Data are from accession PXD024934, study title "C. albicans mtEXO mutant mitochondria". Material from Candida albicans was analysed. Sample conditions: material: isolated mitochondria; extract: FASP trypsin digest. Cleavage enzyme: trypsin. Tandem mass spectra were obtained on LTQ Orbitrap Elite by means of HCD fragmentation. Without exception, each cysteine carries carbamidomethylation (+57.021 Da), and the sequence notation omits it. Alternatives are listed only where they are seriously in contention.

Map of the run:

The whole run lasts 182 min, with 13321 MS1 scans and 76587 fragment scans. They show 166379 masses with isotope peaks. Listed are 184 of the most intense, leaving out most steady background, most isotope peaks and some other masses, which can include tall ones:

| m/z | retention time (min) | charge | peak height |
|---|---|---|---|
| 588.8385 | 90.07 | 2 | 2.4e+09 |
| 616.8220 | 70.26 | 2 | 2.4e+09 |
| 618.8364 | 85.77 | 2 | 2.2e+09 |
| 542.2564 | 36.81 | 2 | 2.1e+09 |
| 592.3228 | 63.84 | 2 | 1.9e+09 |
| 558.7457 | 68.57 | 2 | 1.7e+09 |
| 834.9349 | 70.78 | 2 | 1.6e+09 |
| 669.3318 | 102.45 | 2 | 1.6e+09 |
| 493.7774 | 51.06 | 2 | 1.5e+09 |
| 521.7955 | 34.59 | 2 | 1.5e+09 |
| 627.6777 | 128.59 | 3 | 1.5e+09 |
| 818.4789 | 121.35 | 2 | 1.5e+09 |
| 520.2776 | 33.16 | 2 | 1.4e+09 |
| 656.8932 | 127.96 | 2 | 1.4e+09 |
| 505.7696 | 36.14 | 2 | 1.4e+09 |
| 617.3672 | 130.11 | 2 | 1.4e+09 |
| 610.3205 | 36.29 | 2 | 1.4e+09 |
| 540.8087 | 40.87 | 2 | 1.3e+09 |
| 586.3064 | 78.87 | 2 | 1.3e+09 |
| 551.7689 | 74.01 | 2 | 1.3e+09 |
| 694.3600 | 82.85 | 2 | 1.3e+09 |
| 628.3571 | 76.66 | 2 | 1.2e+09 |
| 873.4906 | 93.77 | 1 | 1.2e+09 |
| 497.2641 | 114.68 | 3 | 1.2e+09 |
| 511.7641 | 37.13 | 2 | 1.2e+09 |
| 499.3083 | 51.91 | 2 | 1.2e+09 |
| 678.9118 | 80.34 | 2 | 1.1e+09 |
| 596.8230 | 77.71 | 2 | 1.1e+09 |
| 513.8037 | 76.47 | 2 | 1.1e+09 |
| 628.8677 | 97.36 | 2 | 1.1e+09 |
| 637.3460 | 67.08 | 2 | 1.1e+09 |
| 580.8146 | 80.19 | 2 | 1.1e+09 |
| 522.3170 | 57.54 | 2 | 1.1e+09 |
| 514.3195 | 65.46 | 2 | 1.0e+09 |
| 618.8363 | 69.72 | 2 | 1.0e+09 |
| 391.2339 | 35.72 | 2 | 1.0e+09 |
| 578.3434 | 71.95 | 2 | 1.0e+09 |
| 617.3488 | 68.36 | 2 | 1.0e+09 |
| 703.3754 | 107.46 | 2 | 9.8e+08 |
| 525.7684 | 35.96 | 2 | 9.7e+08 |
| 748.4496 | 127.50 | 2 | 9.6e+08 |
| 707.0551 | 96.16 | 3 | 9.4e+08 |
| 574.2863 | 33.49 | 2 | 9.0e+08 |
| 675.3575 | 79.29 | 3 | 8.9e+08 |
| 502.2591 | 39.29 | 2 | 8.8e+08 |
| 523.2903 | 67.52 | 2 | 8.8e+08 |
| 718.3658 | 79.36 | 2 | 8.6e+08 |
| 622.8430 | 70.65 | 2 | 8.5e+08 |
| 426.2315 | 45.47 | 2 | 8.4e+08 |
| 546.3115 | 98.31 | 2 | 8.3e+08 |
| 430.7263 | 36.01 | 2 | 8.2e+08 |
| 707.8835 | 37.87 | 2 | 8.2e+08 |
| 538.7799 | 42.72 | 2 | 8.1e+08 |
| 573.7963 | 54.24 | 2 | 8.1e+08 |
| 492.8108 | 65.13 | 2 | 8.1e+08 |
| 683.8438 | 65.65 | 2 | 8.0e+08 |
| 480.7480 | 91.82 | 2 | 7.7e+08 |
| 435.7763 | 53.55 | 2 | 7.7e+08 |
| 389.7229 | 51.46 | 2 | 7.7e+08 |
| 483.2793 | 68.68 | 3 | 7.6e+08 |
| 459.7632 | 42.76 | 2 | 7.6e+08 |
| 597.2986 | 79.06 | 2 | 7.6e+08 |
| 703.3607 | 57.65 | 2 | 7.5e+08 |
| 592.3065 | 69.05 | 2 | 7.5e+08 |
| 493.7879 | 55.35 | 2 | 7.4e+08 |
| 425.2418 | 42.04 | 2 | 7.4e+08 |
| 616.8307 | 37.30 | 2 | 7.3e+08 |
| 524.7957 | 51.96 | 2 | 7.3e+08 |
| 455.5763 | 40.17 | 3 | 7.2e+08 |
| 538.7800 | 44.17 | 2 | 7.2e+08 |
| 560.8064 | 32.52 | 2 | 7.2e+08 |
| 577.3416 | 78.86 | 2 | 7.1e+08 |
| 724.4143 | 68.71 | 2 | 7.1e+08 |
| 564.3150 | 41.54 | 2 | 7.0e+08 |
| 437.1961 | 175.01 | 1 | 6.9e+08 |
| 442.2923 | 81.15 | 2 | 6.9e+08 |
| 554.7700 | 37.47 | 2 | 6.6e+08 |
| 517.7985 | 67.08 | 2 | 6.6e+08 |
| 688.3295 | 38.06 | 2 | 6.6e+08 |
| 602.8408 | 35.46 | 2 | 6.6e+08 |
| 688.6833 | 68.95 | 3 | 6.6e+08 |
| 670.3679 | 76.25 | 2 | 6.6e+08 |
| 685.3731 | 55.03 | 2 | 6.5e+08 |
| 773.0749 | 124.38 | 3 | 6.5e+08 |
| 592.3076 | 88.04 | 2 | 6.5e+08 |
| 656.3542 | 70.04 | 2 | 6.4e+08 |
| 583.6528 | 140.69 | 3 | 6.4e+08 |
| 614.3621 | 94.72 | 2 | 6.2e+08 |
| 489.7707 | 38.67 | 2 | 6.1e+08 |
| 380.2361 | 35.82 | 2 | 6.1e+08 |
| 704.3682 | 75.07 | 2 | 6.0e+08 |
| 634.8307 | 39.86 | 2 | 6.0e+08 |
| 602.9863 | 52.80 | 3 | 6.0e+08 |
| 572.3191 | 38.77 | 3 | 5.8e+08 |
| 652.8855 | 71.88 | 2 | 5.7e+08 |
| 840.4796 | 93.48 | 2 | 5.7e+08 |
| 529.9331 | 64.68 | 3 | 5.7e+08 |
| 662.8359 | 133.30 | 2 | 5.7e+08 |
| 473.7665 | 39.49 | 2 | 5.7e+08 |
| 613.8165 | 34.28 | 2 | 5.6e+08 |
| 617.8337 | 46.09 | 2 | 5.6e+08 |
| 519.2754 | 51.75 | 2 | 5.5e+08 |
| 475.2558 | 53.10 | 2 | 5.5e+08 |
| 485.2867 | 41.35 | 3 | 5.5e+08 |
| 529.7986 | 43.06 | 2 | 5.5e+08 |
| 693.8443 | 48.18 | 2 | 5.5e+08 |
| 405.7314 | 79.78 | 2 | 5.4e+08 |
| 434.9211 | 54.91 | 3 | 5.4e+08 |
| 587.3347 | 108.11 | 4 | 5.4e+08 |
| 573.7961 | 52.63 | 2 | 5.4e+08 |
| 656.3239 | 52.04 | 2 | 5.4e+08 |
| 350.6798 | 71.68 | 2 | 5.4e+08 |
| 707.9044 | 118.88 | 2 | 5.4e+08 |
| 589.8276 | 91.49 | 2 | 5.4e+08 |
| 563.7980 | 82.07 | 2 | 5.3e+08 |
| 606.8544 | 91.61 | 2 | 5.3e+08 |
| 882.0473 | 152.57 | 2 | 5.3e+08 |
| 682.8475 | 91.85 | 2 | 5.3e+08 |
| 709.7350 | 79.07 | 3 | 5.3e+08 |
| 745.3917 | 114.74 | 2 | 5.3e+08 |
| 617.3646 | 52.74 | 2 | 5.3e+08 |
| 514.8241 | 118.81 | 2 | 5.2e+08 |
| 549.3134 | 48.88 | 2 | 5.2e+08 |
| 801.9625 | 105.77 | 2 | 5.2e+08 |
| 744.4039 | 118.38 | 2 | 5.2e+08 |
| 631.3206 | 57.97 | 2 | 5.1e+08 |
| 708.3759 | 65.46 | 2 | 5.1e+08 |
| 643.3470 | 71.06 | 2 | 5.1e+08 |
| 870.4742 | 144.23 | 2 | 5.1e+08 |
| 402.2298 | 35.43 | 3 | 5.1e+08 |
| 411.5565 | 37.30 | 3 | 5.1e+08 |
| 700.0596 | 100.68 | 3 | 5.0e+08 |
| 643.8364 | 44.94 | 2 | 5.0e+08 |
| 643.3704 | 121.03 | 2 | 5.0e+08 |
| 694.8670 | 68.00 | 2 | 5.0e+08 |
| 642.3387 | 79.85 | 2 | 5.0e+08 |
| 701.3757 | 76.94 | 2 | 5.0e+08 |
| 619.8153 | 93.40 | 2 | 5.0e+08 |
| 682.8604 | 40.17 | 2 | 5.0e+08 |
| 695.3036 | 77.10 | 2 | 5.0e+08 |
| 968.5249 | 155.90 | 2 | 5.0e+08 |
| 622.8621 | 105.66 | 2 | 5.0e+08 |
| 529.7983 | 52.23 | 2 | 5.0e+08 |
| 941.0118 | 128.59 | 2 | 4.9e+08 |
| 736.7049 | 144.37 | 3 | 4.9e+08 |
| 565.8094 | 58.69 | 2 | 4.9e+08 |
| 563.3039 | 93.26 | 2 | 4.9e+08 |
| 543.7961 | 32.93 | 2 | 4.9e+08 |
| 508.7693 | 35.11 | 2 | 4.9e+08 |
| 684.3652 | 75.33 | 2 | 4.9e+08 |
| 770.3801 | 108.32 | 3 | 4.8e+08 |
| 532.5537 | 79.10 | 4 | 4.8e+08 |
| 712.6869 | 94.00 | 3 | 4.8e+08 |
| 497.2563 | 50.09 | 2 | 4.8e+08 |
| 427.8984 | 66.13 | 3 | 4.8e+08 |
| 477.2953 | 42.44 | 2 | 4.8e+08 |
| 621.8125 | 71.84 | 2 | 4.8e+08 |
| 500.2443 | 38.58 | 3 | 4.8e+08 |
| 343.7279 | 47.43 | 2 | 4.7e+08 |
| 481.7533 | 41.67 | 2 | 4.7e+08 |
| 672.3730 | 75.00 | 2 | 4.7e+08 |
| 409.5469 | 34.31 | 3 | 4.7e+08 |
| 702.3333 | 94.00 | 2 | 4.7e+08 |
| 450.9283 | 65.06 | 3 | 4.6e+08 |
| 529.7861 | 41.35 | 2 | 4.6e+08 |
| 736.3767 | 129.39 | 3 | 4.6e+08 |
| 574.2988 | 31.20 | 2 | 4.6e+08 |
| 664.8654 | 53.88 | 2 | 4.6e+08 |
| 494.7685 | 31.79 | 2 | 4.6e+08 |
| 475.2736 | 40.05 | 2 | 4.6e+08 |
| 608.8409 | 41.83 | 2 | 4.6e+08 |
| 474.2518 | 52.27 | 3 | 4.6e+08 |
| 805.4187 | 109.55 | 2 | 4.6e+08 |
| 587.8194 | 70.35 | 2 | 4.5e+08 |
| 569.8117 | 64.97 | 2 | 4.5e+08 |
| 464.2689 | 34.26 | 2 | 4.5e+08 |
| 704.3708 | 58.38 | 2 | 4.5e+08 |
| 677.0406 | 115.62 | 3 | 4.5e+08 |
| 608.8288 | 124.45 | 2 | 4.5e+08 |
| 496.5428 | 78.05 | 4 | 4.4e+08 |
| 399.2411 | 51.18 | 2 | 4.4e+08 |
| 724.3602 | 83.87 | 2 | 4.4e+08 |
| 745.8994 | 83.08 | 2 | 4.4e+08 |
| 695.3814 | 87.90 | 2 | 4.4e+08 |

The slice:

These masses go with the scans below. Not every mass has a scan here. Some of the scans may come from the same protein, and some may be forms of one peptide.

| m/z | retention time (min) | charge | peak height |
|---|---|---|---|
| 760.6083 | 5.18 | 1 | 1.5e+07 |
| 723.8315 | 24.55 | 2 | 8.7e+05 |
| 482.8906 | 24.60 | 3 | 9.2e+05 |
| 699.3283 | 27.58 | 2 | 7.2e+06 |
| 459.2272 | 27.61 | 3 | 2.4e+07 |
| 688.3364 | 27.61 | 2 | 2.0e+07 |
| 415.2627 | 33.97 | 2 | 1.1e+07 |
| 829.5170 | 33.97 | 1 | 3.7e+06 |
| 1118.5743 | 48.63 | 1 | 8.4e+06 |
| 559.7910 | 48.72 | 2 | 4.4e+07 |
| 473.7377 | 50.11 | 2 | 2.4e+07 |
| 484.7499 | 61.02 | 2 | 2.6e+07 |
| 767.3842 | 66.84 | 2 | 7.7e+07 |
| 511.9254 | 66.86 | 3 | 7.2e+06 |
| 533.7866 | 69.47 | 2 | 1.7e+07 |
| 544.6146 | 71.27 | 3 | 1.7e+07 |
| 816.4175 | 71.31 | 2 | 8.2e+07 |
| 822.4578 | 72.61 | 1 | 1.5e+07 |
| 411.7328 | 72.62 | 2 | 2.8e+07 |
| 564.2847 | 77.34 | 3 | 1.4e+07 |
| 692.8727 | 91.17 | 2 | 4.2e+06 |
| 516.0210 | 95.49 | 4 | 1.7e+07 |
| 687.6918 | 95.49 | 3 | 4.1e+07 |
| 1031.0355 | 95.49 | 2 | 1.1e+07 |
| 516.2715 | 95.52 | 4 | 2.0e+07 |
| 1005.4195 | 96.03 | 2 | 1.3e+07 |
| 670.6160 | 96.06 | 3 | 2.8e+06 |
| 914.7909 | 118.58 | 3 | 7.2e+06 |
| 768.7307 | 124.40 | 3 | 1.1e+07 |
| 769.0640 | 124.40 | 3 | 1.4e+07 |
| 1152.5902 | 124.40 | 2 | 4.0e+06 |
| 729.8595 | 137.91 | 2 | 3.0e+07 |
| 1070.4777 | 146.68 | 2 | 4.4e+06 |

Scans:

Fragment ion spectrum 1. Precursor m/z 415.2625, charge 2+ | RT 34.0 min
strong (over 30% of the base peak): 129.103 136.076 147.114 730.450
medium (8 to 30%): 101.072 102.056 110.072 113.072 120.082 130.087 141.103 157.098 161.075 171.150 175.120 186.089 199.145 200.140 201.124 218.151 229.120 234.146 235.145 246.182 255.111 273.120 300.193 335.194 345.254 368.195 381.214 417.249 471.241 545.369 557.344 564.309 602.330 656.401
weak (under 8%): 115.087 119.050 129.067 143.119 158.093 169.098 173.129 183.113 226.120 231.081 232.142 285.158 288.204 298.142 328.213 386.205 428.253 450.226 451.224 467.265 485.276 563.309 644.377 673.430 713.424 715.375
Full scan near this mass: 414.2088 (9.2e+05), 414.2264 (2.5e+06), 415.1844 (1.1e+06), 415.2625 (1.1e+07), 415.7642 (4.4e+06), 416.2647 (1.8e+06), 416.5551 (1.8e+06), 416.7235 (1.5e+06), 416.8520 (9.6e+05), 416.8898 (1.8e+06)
Top hit: VGQSIVVK (confident)
From: Mitochondrial import inner membrane translocase subunit TIM9 (FOB64_002143, A0A8H6F4R0)
Assignments:
mz,ion
101.072,immonium Q
129.103,a2
130.087,y1-NH3
147.114,y1
157.098,b2
246.182,y2
255.111,int GQS-H2O
273.120,int GQS
285.158,b3
300.193,int SIV
328.213,y6-H2O^2+
345.254,y3
386.205,int GQSI
428.253,int QSIV
467.265,b5-H2O
485.276,b5
545.369,y5
656.401,y6-NH3
673.430,y6
713.424,y7-NH3
730.450,y7

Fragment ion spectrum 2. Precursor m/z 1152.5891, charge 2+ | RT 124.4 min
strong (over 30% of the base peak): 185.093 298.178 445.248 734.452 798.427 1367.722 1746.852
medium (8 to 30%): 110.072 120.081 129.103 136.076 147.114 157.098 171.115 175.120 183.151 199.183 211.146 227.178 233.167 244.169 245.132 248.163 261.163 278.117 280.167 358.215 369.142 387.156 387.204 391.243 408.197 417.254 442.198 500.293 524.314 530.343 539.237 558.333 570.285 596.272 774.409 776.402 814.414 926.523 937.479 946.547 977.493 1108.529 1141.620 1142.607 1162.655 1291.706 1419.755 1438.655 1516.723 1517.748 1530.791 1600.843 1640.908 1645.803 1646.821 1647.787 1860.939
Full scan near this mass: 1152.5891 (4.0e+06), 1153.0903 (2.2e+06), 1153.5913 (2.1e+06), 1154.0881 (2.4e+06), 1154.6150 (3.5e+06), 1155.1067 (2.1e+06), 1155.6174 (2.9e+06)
Top hit: SPIFITDYPESQKPFYMLK (confident)
From: Mitochondrial import inner membrane translocase subunit TIM9 (FOB64_002143, A0A8H6F4R0)
Assignments:
mz,ion
120.081,immonium F
129.103,y1-H2O
136.076,immonium Y
147.114,y1
157.098,a2
183.151,int PI-CO
185.093,b2
211.146,int PI
233.167,int IF-CO
245.132,int PF
261.163,int IF
280.167,b3-H2O
298.178,b3
358.215,int PIF
391.243,y3
408.197,int PFY
417.254,a4
442.198,int PESQ
445.248,b4
539.237,int PFYM
558.333,b5
774.409,b7
798.427,y6
926.523,y7
937.479,b8
1141.620,y9
1367.722,y11
1645.803,y13
1746.852,y14

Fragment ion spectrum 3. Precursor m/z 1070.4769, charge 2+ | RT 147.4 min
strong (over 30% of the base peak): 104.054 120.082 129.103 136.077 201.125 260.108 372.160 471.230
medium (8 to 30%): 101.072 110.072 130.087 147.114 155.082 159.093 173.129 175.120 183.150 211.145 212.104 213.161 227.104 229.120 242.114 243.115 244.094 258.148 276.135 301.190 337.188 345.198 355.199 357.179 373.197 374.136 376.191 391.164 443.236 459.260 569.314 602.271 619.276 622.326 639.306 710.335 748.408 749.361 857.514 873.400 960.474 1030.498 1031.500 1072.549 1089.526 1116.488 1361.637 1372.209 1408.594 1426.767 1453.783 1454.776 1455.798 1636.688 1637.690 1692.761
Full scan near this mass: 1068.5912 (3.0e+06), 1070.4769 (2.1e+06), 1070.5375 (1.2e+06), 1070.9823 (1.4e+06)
Top hit: DIFQDIYENEYASEFEK (confident)
From: Isocitrate dehydrogenase [NADP] (IDP1, A0A1D8PHH7)
Assignments:
mz,ion
101.072,immonium Q
120.082,immonium F
129.103,y1-H2O
130.087,y1-NH3
136.077,immonium Y
147.114,y1
201.125,a2
229.120,b2
258.148,y2-H2O
357.179,int QDI
376.191,b3
391.164,int FQD
619.276,b5
639.306,y5
710.335,y6
873.400,y7
1116.488,y9
1408.594,y11
1636.688,y13
1637.690,y13 M+1

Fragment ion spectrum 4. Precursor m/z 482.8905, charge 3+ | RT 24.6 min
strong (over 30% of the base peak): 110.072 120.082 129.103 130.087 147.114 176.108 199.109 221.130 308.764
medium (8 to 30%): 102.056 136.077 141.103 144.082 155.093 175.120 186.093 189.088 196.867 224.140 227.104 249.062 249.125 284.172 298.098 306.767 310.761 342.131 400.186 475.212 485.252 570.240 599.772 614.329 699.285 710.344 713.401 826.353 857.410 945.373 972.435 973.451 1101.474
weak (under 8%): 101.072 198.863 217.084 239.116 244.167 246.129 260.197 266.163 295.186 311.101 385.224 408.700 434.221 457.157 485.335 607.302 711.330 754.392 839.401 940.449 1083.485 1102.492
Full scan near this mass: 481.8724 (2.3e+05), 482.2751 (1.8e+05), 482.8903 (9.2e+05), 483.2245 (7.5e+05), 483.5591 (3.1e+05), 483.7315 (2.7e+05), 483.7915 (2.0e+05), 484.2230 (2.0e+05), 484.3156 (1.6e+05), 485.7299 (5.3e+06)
Top hit: FTPEN(+0.98)GGETQTHK (confident)
From: Isocitrate dehydrogenase [NADP] (IDP1, A0A1D8PHH7)
Assignments:
mz,ion
101.072,immonium Q
102.056,immonium E
110.072,immonium H
120.082,immonium F
129.103,y1-H2O
130.087,y1-NH3
147.114,y1
199.109,int TP
221.130,a2
227.104,int PE
239.116,int TH
249.125,b2
266.163,y2-H2O
284.172,y2
342.131,int PEN(+0.98)
385.224,y3
400.186,y11^3+
475.212,b4
599.772,y11^2+
614.329,y5
839.401,y8-H2O
857.410,y8
972.435,y9
1083.485,y10-H2O
1101.474,y10

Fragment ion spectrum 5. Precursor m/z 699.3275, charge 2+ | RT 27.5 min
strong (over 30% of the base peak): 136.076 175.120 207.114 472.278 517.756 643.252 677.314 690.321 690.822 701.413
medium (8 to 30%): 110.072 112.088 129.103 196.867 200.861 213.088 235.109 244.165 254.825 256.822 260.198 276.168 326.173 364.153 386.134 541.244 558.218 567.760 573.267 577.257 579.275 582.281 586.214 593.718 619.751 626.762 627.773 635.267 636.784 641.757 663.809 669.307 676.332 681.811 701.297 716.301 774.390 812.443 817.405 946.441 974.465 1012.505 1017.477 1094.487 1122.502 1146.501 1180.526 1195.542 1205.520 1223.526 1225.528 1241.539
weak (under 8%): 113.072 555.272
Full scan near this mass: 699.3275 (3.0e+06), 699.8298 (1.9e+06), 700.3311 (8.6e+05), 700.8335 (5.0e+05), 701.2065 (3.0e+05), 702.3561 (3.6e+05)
Top hit: AYEAEAAHGTVTR with a sodium ion in place of a proton (+21.982 Da); the site is not settled (fairly confident)
From: Isocitrate dehydrogenase [NADP] (IDP1, A0A1D8PHH7)
Assignments:
mz,ion
110.072,immonium H
112.088,immonium R-NH3
136.076,immonium Y
175.120,y1
207.114,a2
235.109,b2
276.168,y2
386.134,b3
558.218,a5
573.267,y11-H2O^2+
582.281,y11^2+
586.214,b5
663.809,y12^2+
690.321,precursor-H2O^2+
690.822,precursor-NH3^2+
812.443,y8
1094.487,a11
1122.502,b11
1195.542,a12
1205.520,b12-H2O
1223.526,b12

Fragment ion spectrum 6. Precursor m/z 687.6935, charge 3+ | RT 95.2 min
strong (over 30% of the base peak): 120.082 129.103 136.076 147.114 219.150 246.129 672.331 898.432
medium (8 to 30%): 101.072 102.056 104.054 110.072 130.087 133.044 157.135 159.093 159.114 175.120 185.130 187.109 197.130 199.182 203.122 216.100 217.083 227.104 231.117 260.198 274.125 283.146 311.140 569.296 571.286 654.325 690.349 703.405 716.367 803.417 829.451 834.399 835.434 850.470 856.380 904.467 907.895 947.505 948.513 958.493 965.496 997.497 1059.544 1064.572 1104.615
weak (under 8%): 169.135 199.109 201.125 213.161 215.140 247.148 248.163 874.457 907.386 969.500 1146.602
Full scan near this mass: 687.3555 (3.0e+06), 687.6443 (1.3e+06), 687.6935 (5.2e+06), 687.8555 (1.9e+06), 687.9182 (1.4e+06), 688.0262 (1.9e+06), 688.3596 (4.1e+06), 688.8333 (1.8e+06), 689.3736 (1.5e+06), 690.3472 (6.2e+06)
Top hit: GRLDETPEVVDFADKLEK (fairly confident)
From: Isocitrate dehydrogenase [NADP] (IDP1, A0A1D8PHH7)
Assignments:
mz,ion
102.056,immonium E
120.082,immonium F
129.103,y1-H2O
130.087,y1-NH3
147.114,y1
571.286,b5
654.325,b6-H2O
672.331,b6
703.405,y6
850.470,y7
898.432,b8
965.496,y8
969.500,a9
997.497,b9
1064.572,y9
1146.602,y10-NH3
Probable second peptide in the scan: VSQTELFSSFTK, charge 2, m/z 687.36; its peaks: b2 187.109, y2 248.163, y5 569.296, y6 716.367, y7 829.451, y8 958.493, y9 1059.544

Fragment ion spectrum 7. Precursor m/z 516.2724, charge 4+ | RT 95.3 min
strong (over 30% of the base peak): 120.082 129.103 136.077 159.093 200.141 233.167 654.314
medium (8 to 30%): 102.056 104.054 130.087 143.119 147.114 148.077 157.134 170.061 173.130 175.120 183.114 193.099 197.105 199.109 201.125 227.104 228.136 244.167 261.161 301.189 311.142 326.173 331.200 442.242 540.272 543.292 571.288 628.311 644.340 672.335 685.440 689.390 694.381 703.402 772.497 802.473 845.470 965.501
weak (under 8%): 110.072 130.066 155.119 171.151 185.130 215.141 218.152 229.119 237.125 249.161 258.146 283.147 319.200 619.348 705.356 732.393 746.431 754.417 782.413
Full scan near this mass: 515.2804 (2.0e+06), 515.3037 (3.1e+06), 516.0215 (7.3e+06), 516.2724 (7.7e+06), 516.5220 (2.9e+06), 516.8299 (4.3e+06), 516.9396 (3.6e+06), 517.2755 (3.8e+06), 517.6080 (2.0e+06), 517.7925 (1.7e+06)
Top hit: GRLDETPEVVDFADKLEK picked at isotope +1 (fairly confident)
From: Isocitrate dehydrogenase [NADP] (IDP1, A0A1D8PHH7)
Assignments:
mz,ion
102.056,immonium E
120.082,immonium F
129.103,y1-H2O
130.087,y1-NH3
147.114,y1
197.105,b2-NH3
258.146,y2-H2O
326.173,int PEV
442.242,b4
540.272,b10-NH3^2+
543.292,a5
571.288,b5
644.340,a6
672.335,b6
703.402,y6
965.501,y8

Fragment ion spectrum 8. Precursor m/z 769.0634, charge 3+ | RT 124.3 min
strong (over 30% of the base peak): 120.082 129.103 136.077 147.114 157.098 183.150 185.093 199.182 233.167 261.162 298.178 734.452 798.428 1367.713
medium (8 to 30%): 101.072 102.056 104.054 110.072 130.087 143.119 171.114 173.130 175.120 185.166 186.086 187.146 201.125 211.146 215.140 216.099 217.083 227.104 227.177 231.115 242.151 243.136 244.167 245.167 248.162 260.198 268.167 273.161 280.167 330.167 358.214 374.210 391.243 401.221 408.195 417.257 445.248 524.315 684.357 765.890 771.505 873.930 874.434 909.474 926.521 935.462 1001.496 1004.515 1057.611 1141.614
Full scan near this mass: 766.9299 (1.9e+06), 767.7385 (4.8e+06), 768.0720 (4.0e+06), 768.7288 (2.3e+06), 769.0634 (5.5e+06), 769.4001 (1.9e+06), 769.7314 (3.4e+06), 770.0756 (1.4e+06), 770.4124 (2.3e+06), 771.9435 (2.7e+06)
Top hit: SPIFITDYPESQKPFYMLK picked at isotope +1 (confident)
From: Mitochondrial import inner membrane translocase subunit TIM9 (FOB64_002143, A0A8H6F4R0)
Assignments:
mz,ion
101.072,immonium Q
102.056,immonium E
104.054,immonium M
120.082,immonium F
129.103,y1-H2O
130.087,y1-NH3
136.077,immonium Y
147.114,y1
157.098,a2
183.150,int PI-CO
185.093,b2
187.146,int IT-CO
211.146,int PI
215.140,int IT
216.099,int SQ
217.083,int TD
227.104,int PE
233.167,int IF-CO
260.198,y2
261.162,int IF
280.167,b3-H2O
298.178,b3
330.167,int ITD
358.214,int PIF
374.210,y3-NH3
391.243,y3
408.195,int PFY
445.248,b4
684.357,y11^2+
765.890,y12^2+
798.428,y6
873.930,y14^2+
874.434,y14^2+ M+1
926.521,y7
1141.614,y9
1367.713,y11

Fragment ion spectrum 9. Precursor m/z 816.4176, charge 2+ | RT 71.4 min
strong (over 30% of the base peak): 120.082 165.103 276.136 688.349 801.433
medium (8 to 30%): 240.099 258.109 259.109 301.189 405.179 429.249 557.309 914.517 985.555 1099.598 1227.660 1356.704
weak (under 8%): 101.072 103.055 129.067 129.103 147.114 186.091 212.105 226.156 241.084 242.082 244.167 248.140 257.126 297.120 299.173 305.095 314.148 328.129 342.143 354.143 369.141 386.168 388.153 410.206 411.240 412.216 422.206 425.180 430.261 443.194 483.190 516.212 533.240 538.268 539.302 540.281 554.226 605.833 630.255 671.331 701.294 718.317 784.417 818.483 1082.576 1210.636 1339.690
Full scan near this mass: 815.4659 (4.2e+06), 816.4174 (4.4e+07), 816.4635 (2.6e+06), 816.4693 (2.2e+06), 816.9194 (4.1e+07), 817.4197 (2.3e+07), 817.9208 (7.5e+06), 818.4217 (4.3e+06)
Top hit: FQEQNALLMQQGPK (confident)
From: Mitochondrial import inner membrane translocase subunit TIM9 (FOB64_002143, A0A8H6F4R0)
Assignments:
mz,ion
101.072,immonium Q
120.082,immonium F
129.103,y1-H2O
147.114,y1
226.156,y2-H2O
240.099,int QE-H2O
244.167,y2
248.140,a2
257.126,int QQ
258.109,int QE
259.109,b2-NH3
276.136,b2
299.173,int NAL
301.189,y3
314.148,int QNA
386.168,int QEQ
388.153,b3-NH3
405.179,b3
411.240,y4-H2O
429.249,y4
443.194,int EQNA
516.212,b4-NH3
533.240,b4
540.281,y5-NH3
557.309,y5
630.255,b5-NH3
688.349,y6
701.294,b6-NH3
718.317,b6
801.433,y7
914.517,y8
985.555,y9
1082.576,y10-NH3
1099.598,y10
1210.636,y11-NH3
1227.660,y11
1356.704,y12

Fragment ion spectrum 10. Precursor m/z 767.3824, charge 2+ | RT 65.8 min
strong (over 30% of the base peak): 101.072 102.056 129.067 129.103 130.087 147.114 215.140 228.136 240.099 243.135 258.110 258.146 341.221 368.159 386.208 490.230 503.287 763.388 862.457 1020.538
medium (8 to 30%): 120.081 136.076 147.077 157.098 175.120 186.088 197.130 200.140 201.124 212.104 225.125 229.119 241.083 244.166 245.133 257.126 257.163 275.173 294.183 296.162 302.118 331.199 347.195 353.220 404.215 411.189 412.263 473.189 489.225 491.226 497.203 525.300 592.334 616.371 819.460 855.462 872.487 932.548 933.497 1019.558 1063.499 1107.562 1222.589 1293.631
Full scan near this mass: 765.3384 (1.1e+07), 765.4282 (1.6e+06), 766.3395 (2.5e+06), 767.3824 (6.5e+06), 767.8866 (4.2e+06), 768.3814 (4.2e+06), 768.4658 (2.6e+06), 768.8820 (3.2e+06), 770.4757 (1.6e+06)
Top hit: EQQEFQQIVEQK (confident)
From: Mitochondrial import inner membrane translocase subunit TIM9 (FOB64_002143, A0A8H6F4R0)
Assignments:
mz,ion
101.072,immonium Q
102.056,a1
120.081,immonium F
129.103,y1-H2O
130.087,y1-NH3
147.114,y1
240.099,b2-H2O
241.083,b2-NH3
257.163,y2-H2O
258.110,b2
258.146,y2-NH3
275.173,y2
341.221,int QIV
368.159,b3-H2O
386.208,y3-H2O
404.215,y3
497.203,b4-H2O
503.287,y4
616.371,y5
855.462,y7-NH3
872.487,y7
1019.558,y8

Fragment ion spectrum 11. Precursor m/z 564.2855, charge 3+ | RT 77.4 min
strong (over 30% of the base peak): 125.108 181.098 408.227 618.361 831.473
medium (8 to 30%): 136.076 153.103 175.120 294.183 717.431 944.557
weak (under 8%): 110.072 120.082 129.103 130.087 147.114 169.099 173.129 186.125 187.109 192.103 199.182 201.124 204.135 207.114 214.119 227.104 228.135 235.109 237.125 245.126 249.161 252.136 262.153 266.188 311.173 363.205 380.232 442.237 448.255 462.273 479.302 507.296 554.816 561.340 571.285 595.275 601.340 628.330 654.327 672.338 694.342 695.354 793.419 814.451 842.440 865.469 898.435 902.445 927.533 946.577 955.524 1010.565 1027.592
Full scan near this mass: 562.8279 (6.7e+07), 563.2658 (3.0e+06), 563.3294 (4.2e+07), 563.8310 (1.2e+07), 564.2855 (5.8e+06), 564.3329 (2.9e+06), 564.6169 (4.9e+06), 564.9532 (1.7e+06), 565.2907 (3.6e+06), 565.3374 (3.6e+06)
Compared with scan 6, this peptide measures about 370.22 Da lighter. Recurring here: scan 6's b5, b6, b8 and y1. Moved by the same mass: that scan's y8 to 595.275 (y5 here), y9 to 694.342 (y6 here).
Top hit: GRLDETPEVVDFADK (fairly confident)
From: Isocitrate dehydrogenase [NADP] (IDP1, A0A1D8PHH7)
Assignments:
mz,ion
120.082,immonium F
129.103,y1-H2O
130.087,y1-NH3
147.114,y1
442.237,b4
571.285,b5
595.275,y5
654.327,b6-H2O
672.338,b6
694.342,y6
793.419,y7
898.435,b8

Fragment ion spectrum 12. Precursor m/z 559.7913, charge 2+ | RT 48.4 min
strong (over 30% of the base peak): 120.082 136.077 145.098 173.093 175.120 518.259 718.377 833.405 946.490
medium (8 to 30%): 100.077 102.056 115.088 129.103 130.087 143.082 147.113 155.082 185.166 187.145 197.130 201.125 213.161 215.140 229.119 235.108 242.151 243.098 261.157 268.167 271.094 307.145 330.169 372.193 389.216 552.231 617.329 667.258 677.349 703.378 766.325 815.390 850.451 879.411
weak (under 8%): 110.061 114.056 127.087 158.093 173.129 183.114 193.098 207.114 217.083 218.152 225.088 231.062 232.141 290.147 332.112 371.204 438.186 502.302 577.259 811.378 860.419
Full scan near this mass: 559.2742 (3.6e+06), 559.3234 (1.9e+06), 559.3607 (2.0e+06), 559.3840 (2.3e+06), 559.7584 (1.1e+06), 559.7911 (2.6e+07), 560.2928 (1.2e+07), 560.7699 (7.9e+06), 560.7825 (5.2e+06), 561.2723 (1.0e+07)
Top hit: ATIDTVEVDR (confident)
From: Isocitrate dehydrogenase [NADP] (IDP1, A0A1D8PHH7)
Assignments:
mz,ion
102.056,immonium E
145.098,a2
155.082,b2-H2O
158.093,y1-NH3
173.093,b2
173.129,int TV-CO
175.120,y1
183.114,int TV-H2O
187.145,int TI-CO
197.130,int TI-H2O
201.125,int TV
215.140,int TI
217.083,int DT
229.119,int ID
268.167,b3-H2O
290.147,y2
330.169,int TID
371.204,y3-H2O
372.193,y3-NH3
389.216,y3
518.259,y4
617.329,y5
718.377,y6
815.390,y7-H2O
833.405,y7
946.490,y8
Probable second peptide in the scan: AAVIVDNMCK, charge 2, m/z 560.78; its peaks: b2 143.082, y1 147.113, b3 242.151, y2 307.145, y3 438.186, y4 552.231, y5 667.258, y6 766.325, y7 879.411

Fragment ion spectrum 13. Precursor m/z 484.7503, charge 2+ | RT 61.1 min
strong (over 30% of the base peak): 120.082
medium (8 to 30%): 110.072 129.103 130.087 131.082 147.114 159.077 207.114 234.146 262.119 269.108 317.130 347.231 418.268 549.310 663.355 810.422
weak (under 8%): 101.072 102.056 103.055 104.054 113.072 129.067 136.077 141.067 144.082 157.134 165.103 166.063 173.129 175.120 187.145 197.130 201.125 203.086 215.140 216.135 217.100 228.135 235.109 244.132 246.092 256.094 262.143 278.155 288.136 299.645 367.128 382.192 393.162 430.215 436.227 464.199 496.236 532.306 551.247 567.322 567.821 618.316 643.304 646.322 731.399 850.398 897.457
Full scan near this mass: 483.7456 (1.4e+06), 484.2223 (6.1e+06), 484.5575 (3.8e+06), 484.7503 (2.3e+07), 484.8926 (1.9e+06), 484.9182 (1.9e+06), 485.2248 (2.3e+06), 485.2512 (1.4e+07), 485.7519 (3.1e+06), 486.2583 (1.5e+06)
Top hit: ASFNMALSK (confident)
From: Isocitrate dehydrogenase [NADP] (IDP1, A0A1D8PHH7)
Assignments:
mz,ion
104.054,immonium M
120.082,immonium F
129.103,y1-H2O
130.087,y1-NH3
131.082,a2
141.067,b2-H2O
147.114,y1
159.077,b2
201.125,y4-NH3^2+
203.086,int MA
207.114,int SF-CO
216.135,y2-H2O
217.100,int SF-H2O
234.146,y2
235.109,int SF
246.092,int NM
262.119,int FN
278.155,a3
288.136,b3-H2O
317.130,int NMA
347.231,y3
393.162,int FNM
418.268,y4
430.215,int NMAL
464.199,int FNMA
549.310,y5
646.322,y6-NH3
663.355,y6
810.422,y7
897.457,y8

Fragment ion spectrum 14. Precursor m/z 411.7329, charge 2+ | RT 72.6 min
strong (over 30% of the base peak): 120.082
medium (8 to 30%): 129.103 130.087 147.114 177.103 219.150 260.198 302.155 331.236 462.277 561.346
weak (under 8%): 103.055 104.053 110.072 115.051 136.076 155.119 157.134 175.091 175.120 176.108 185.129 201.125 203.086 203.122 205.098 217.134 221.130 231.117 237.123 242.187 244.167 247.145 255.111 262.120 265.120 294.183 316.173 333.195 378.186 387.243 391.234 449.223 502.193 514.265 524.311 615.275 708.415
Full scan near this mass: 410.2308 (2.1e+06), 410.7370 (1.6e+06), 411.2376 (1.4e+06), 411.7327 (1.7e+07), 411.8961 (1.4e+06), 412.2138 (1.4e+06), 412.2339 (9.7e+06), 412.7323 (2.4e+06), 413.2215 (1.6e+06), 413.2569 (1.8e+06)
Top hit: GGFVMALK (confident)
From: Isocitrate dehydrogenase [NADP] (IDP1, A0A1D8PHH7)
Assignments:
mz,ion
104.053,immonium M
115.051,b2
120.082,immonium F
129.103,y1-H2O
130.087,y1-NH3
147.114,y1
157.134,int AL-CO
175.091,int MA-CO
177.103,int GF-CO
185.129,int AL
203.086,int MA
203.122,int VM-CO
205.098,int GF
219.150,int FV-CO
231.117,int VM
242.187,y2-H2O
247.145,int FV
260.198,y2
262.120,b3
302.155,int VMA
316.173,int MAL
331.236,y3
378.186,int FVM
449.223,int FVMA
462.277,y4
561.346,y5
708.415,y6

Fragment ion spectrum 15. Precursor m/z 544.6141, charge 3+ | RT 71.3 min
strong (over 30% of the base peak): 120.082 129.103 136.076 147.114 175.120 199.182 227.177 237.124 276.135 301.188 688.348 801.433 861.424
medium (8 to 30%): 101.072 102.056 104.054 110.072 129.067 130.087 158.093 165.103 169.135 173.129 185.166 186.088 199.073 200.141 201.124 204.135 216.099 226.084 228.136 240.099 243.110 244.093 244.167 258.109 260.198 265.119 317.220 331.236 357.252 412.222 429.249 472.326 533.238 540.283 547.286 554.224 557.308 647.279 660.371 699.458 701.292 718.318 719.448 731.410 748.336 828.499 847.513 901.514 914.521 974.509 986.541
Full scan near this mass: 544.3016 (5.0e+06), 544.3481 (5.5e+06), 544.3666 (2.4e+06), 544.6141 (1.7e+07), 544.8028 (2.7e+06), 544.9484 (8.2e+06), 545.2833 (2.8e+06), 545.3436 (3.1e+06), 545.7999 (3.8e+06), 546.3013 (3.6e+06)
Same neutral mass as scan 9, in a different charge state and at about the same time. Recurring here: that scan's y1, y2, y3, y4, y5, y6, y7 and y8.
Top hit: FQEQNALLMQQGPK (confident)
From: Mitochondrial import inner membrane translocase subunit TIM9 (FOB64_002143, A0A8H6F4R0)
Assignments:
mz,ion
101.072,immonium Q
102.056,immonium E
104.054,immonium M
120.082,immonium F
129.103,y1-H2O
130.087,y1-NH3
147.114,y1
244.167,y2
276.135,b2
301.188,y3
412.222,y4-NH3
429.249,y4
533.238,b4
540.283,y5-NH3
557.308,y5
647.279,b5
688.348,y6
701.292,b6-NH3
718.318,b6
801.433,y7
914.521,y8
Probable second peptide in the scan: GQGLALSLGDR, charge 2, m/z 543.80; its peaks: y1 175.120, b2 186.088, b3 243.110, y5 547.286, y6 660.371, y7 731.410, y9 901.514

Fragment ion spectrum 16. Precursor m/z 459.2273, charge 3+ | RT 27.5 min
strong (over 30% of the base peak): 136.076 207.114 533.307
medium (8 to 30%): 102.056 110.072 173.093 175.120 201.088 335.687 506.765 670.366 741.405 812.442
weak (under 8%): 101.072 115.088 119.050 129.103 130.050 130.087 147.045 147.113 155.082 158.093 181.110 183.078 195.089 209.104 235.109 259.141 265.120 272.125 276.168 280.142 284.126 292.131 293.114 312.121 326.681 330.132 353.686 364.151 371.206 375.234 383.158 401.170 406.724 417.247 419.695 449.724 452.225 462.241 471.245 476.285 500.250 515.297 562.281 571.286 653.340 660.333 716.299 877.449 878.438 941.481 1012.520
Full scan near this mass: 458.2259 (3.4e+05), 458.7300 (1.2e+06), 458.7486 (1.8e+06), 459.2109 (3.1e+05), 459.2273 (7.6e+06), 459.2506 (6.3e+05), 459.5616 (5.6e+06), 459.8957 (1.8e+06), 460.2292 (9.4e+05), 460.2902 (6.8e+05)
Relative to scan 5, this peptide measures about 21.98 Da lighter. The peaks in common include that scan's b2, y1, y2 and y8. Shifted by that mass, divided by the ion's charge: scan 5's b3 to 364.151, y11^2+ to 571.286.
Top hit: AYEAEAAHGTVTR (confident)
From: Isocitrate dehydrogenase [NADP] (IDP1, A0A1D8PHH7)
Assignments:
mz,ion
102.056,immonium E
110.072,immonium H
136.076,immonium Y
158.093,y1-NH3
173.093,int EA-CO
175.120,y1
181.110,int AH-CO
183.078,int EA-H2O
195.089,int HG
201.088,int EA
207.114,a2
209.104,int AH
235.109,b2
259.141,y2-NH3
265.120,int YE-CO
272.125,int AEA
276.168,y2
280.142,int AAH
293.114,int YE
312.121,int EAE-H2O
326.681,y6-H2O^2+
330.132,int EAE
335.687,y6^2+
364.151,b3
371.206,y7^2+
375.234,y3
401.170,int EAEA
406.724,y8^2+
462.241,y9-H2O^2+
471.245,y9^2+
476.285,y4
506.765,y10^2+
515.297,y5-H2O
533.307,y5
562.281,y11-H2O^2+
571.286,y11^2+
653.340,y6-NH3
670.366,y6
741.405,y7
812.442,y8
941.481,y9
1012.520,y10

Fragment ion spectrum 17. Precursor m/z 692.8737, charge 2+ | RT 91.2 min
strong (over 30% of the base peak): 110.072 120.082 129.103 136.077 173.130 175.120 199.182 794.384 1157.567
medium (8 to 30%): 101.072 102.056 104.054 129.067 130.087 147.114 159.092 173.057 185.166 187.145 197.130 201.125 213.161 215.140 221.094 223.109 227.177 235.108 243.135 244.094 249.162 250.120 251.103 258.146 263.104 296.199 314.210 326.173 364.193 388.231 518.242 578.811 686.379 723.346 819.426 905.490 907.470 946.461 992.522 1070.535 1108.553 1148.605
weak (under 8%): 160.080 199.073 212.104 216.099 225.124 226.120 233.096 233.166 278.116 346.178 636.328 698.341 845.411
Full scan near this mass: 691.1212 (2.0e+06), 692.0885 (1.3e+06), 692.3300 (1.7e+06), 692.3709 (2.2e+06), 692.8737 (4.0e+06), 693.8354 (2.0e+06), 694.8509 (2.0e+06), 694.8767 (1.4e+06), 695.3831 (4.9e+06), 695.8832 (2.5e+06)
Top hit: LISYLAGYDNVR picked at isotope +1 (confident)
From: Mitochondrial import inner membrane translocase subunit TIM9 (FOB64_002143, A0A8H6F4R0)
Assignments:
mz,ion
136.077,immonium Y
175.120,y1
199.182,a2
227.177,b2
296.199,b3-H2O
314.210,b3
388.231,y3
723.346,y6
794.384,y7
907.470,y8
1070.535,y9
1157.567,y10

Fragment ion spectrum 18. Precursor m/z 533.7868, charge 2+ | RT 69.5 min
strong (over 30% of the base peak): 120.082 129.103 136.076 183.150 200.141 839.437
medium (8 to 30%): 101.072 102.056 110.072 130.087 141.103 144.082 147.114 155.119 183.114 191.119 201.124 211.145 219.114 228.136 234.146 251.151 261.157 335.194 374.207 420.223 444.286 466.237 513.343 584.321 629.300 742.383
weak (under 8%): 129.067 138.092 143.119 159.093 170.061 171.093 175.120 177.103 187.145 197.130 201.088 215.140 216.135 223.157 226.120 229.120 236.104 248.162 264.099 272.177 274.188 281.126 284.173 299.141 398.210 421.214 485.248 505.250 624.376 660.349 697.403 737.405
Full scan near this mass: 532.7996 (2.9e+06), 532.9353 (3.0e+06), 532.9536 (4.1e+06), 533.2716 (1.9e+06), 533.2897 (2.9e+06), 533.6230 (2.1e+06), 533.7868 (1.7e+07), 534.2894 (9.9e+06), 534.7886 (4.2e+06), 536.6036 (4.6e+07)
Top hit: NLPLYMSTK (confident)
From: Isocitrate dehydrogenase [NADP] (IDP1, A0A1D8PHH7)
Assignments:
mz,ion
129.103,y1-H2O
130.087,y1-NH3
136.076,immonium Y
147.114,y1
200.141,a2
228.136,b2
248.162,y2
335.194,y3
374.207,int PLY
420.223,y7^2+
466.237,y4
505.250,int PLYM
629.300,y5
742.383,y6
839.437,y7

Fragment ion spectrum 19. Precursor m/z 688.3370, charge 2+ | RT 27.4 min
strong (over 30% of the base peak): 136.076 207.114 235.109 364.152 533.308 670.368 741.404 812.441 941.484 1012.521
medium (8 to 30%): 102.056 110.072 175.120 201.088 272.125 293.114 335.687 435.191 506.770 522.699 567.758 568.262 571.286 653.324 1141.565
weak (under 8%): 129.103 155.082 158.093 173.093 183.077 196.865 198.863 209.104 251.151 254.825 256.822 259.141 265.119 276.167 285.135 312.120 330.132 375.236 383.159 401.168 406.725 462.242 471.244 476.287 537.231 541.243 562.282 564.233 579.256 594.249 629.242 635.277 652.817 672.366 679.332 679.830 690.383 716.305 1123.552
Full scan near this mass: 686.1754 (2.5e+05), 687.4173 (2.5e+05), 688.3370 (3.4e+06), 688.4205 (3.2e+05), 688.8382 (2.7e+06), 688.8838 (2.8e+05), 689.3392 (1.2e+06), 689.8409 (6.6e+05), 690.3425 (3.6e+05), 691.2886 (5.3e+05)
The same neutral mass as scan 16, at another charge and at about the same time. Shared peaks include scan 16's y7, y8, y8^2+, y9, y9^2+, y10, y10^2+ and y11^2+.
Top hit: AYEAEAAHGTVTR (confident)
From: Isocitrate dehydrogenase [NADP] (IDP1, A0A1D8PHH7)
Assignments:
mz,ion
102.056,immonium E
110.072,immonium H
136.076,immonium Y
158.093,y1-NH3
173.093,int EA-CO
175.120,y1
183.077,int EA-H2O
201.088,int EA
207.114,a2
209.104,int AH
235.109,b2
259.141,y2-NH3
265.119,int YE-CO
272.125,int AEA
276.167,y2
293.114,int YE
312.120,int EAE-H2O
330.132,int EAE
335.687,y6^2+
364.152,b3
375.236,y3
401.168,int EAEA
406.725,y8^2+
435.191,b4
462.242,y9-H2O^2+
471.244,y9^2+
476.287,y4
506.770,y10^2+
533.308,y5
562.282,y11-H2O^2+
564.233,b5
571.286,y11^2+
635.277,b6
652.817,y12^2+
653.324,y12^2+ M+1
670.368,y6
679.332,precursor-H2O^2+
679.830,precursor-NH3^2+
741.404,y7
812.441,y8
941.484,y9
1012.521,y10
1123.552,y11-H2O
1141.565,y11

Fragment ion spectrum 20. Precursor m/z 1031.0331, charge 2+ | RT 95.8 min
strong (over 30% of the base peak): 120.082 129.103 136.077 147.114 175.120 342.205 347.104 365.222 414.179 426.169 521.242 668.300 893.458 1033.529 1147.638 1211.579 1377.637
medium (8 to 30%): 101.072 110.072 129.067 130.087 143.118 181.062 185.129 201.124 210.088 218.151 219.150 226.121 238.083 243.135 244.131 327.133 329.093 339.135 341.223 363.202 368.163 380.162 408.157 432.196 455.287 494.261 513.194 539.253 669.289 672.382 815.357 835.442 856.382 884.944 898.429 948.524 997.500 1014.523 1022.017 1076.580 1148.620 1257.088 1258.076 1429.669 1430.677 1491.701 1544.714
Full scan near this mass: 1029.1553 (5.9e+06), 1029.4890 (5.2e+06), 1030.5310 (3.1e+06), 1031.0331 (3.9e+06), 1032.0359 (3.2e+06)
Same neutral mass as scan 6, at another charge. Recurring here: scan 6's b8, b9 and y1.
Top hit: GRLDETPEVVDFADKLEK (fairly confident)
From: Isocitrate dehydrogenase [NADP] (IDP1, A0A1D8PHH7)
Assignments:
mz,ion
120.082,immonium F
129.103,y1-H2O
130.087,y1-NH3
147.114,y1
884.944,b16-NH3^2+
893.458,b16^2+
898.429,b8
997.500,b9
1022.017,precursor-H2O^2+
1211.579,b11
1544.714,b14

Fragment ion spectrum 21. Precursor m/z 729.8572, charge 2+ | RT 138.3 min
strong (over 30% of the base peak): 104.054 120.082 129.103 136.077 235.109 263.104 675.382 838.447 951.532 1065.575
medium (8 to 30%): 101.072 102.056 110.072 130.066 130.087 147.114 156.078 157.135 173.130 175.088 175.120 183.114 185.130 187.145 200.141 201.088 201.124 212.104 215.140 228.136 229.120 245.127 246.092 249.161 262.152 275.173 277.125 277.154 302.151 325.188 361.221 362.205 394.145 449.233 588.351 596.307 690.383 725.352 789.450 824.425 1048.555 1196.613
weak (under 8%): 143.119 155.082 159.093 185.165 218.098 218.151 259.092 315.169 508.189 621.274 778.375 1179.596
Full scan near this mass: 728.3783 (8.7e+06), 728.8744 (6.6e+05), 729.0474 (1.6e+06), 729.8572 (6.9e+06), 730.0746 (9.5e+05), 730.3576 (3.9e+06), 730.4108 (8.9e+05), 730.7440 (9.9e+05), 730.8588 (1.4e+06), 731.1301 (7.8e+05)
Top hit: DFMNLYSNLVSR (confident)
From: Mitochondrial import inner membrane translocase subunit TIM9 (FOB64_002143, A0A8H6F4R0)
Assignments:
mz,ion
104.054,immonium M
120.082,immonium F
136.077,immonium Y
175.120,y1
200.141,int NL-CO
218.098,int MN-CO
228.136,int NL
235.109,a2
245.127,y2-NH3
246.092,int MN
249.161,int LY-CO
262.152,y2
263.104,b2
277.154,int LY
315.169,int SNL
361.221,y3
394.145,b3
508.189,b4
588.351,y5
621.274,b5
675.382,y6
838.447,y7
951.532,y8
1048.555,y9-NH3
1065.575,y9
1179.596,y10-NH3
1196.613,y10

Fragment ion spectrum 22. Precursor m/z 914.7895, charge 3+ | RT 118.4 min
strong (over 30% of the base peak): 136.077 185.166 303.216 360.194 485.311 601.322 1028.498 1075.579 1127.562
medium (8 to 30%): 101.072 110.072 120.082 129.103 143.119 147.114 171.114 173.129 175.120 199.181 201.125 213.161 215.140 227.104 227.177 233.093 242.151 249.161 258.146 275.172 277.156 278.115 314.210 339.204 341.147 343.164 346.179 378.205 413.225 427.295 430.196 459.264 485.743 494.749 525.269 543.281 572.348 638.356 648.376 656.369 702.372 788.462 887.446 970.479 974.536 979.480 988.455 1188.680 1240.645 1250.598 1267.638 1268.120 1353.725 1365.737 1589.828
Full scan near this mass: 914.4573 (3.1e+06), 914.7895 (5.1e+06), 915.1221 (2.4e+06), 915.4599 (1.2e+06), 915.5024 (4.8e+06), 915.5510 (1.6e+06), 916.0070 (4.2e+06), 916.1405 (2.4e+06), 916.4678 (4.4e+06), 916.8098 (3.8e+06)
Top hit: YNPENPQHAITILGDVTDDYPLQK picked at isotope +1 (fairly confident)
From: Mitochondrial import inner membrane translocase subunit TIM9 (FOB64_002143, A0A8H6F4R0)
Assignments:
mz,ion
101.072,immonium Q
110.072,immonium H
129.103,y1-H2O
136.077,immonium Y
147.114,y1
258.146,y2-NH3
275.172,y2
278.115,b2
339.204,int PLQ
341.147,int NPE
485.311,y4
648.376,y5
979.480,y8
1250.598,y11

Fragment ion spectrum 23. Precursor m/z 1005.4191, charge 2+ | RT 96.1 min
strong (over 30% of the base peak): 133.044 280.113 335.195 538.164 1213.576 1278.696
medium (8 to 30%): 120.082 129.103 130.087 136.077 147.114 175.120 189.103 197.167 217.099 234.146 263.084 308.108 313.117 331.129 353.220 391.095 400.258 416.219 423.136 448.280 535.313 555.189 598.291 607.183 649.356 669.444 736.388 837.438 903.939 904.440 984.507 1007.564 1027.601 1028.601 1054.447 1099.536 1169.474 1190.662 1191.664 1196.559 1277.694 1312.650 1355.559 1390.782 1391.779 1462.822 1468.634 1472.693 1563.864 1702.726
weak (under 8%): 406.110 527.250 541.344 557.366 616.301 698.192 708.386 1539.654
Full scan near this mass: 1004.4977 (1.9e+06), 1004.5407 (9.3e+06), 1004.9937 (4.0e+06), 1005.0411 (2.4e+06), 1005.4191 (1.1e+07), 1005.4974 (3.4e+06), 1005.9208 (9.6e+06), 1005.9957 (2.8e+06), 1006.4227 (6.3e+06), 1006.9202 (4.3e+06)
Top hit: CFDDCVNDFTSNSLTSK (confident)
From: Mitochondrial import inner membrane translocase subunit TIM9 (FOB64_002143, A0A8H6F4R0)
Assignments:
mz,ion
120.082,immonium F
129.103,y1-H2O
130.087,y1-NH3
133.044,a1
147.114,y1
234.146,y2
280.113,a2
308.108,b2
335.195,y3
391.095,int DDC
416.219,int NSLT
423.136,b3
448.280,y4
535.313,y5
538.164,b4
598.291,y11-H2O^2+
649.356,y6
698.192,b5
736.388,y7
837.438,y8
984.507,y9
1099.536,y10
1196.559,y11-NH3
1213.576,y11
1312.650,y12
1702.726,y15

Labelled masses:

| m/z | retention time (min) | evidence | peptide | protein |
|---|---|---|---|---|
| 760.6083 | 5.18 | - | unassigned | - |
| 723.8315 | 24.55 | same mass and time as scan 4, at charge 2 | FTPEN(+0.98)GGETQTHK | IDP1 |
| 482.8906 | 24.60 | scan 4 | FTPEN(+0.98)GGETQTHK | IDP1 |
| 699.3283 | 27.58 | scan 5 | AYEAEAAHGTVTR plus a sodium ion in place of a proton (+21.982 Da), site not determined | IDP1 |
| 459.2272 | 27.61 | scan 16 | AYEAEAAHGTVTR | IDP1 |
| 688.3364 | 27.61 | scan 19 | AYEAEAAHGTVTR | IDP1 |
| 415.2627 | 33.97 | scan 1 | VGQSIVVK | Mitochondrial import inner membrane translocase subunit TIM9 (A0A8H6F4R0) |
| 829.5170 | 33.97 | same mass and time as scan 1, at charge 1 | VGQSIVVK | Mitochondrial import inner membrane translocase subunit TIM9 (A0A8H6F4R0) |
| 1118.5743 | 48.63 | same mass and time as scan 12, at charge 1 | ATIDTVEVDR | IDP1 |
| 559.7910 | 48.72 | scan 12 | ATIDTVEVDR | IDP1 |
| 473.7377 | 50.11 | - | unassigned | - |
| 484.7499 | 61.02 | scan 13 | ASFNMALSK | IDP1 |
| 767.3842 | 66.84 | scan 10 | EQQEFQQIVEQK | Mitochondrial import inner membrane translocase subunit TIM9 (A0A8H6F4R0) |
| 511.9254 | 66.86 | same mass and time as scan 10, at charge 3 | EQQEFQQIVEQK | Mitochondrial import inner membrane translocase subunit TIM9 (A0A8H6F4R0) |
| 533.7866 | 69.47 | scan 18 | NLPLYMSTK | IDP1 |
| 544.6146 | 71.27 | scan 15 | FQEQNALLMQQGPK | Mitochondrial import inner membrane translocase subunit TIM9 (A0A8H6F4R0) |
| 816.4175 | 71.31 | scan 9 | FQEQNALLMQQGPK | Mitochondrial import inner membrane translocase subunit TIM9 (A0A8H6F4R0) |
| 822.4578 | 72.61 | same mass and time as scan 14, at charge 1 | GGFVMALK | IDP1 |
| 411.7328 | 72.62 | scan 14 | GGFVMALK | IDP1 |
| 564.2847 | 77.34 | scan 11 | GRLDETPEVVDFADK | IDP1 |
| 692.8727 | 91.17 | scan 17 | LISYLAGYDNVR picked at isotope +1 | Mitochondrial import inner membrane translocase subunit TIM9 (A0A8H6F4R0) |
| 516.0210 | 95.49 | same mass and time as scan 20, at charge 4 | GRLDETPEVVDFADKLEK | IDP1 |
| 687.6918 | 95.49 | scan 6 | GRLDETPEVVDFADKLEK | IDP1 |
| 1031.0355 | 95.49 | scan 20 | GRLDETPEVVDFADKLEK | IDP1 |
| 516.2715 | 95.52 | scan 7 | GRLDETPEVVDFADKLEK picked at isotope +1 | IDP1 |
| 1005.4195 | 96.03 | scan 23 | CFDDCVNDFTSNSLTSK | Mitochondrial import inner membrane translocase subunit TIM9 (A0A8H6F4R0) |
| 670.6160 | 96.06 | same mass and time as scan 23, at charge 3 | CFDDCVNDFTSNSLTSK | Mitochondrial import inner membrane translocase subunit TIM9 (A0A8H6F4R0) |
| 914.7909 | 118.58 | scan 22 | YNPENPQHAITILGDVTDDYPLQK picked at isotope +1 | Mitochondrial import inner membrane translocase subunit TIM9 (A0A8H6F4R0) |
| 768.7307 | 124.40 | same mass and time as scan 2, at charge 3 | SPIFITDYPESQKPFYMLK | Mitochondrial import inner membrane translocase subunit TIM9 (A0A8H6F4R0) |
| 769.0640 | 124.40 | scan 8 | SPIFITDYPESQKPFYMLK picked at isotope +1 | Mitochondrial import inner membrane translocase subunit TIM9 (A0A8H6F4R0) |
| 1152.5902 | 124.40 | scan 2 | SPIFITDYPESQKPFYMLK | Mitochondrial import inner membrane translocase subunit TIM9 (A0A8H6F4R0) |
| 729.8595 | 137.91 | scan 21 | DFMNLYSNLVSR | Mitochondrial import inner membrane translocase subunit TIM9 (A0A8H6F4R0) |
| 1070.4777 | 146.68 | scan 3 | DIFQDIYENEYASEFEK | IDP1 |

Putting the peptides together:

- Scans 1, 2, 8, 9, 10, 15, 17, 21, 22 and 23: 8 peptides of Mitochondrial import inner membrane translocase subunit TIM9 (FOB64_002143, A0A8H6F4R0). These scans cover residues 86-93, 109-132, 368-386, 461-472, 487-498, 502-530 and 553-566 of its 566 residues.
- Scans 3, 4, 5, 6, 7, 11, 12, 13, 14, 16, 18, 19 and 20: 9 peptides of Isocitrate dehydrogenase [NADP] (IDP1, A0A1D8PHH7). These scans cover residues 185-197, 223-240, 253-269, 291-298, 330-342 and 372-399 of its 433 residues.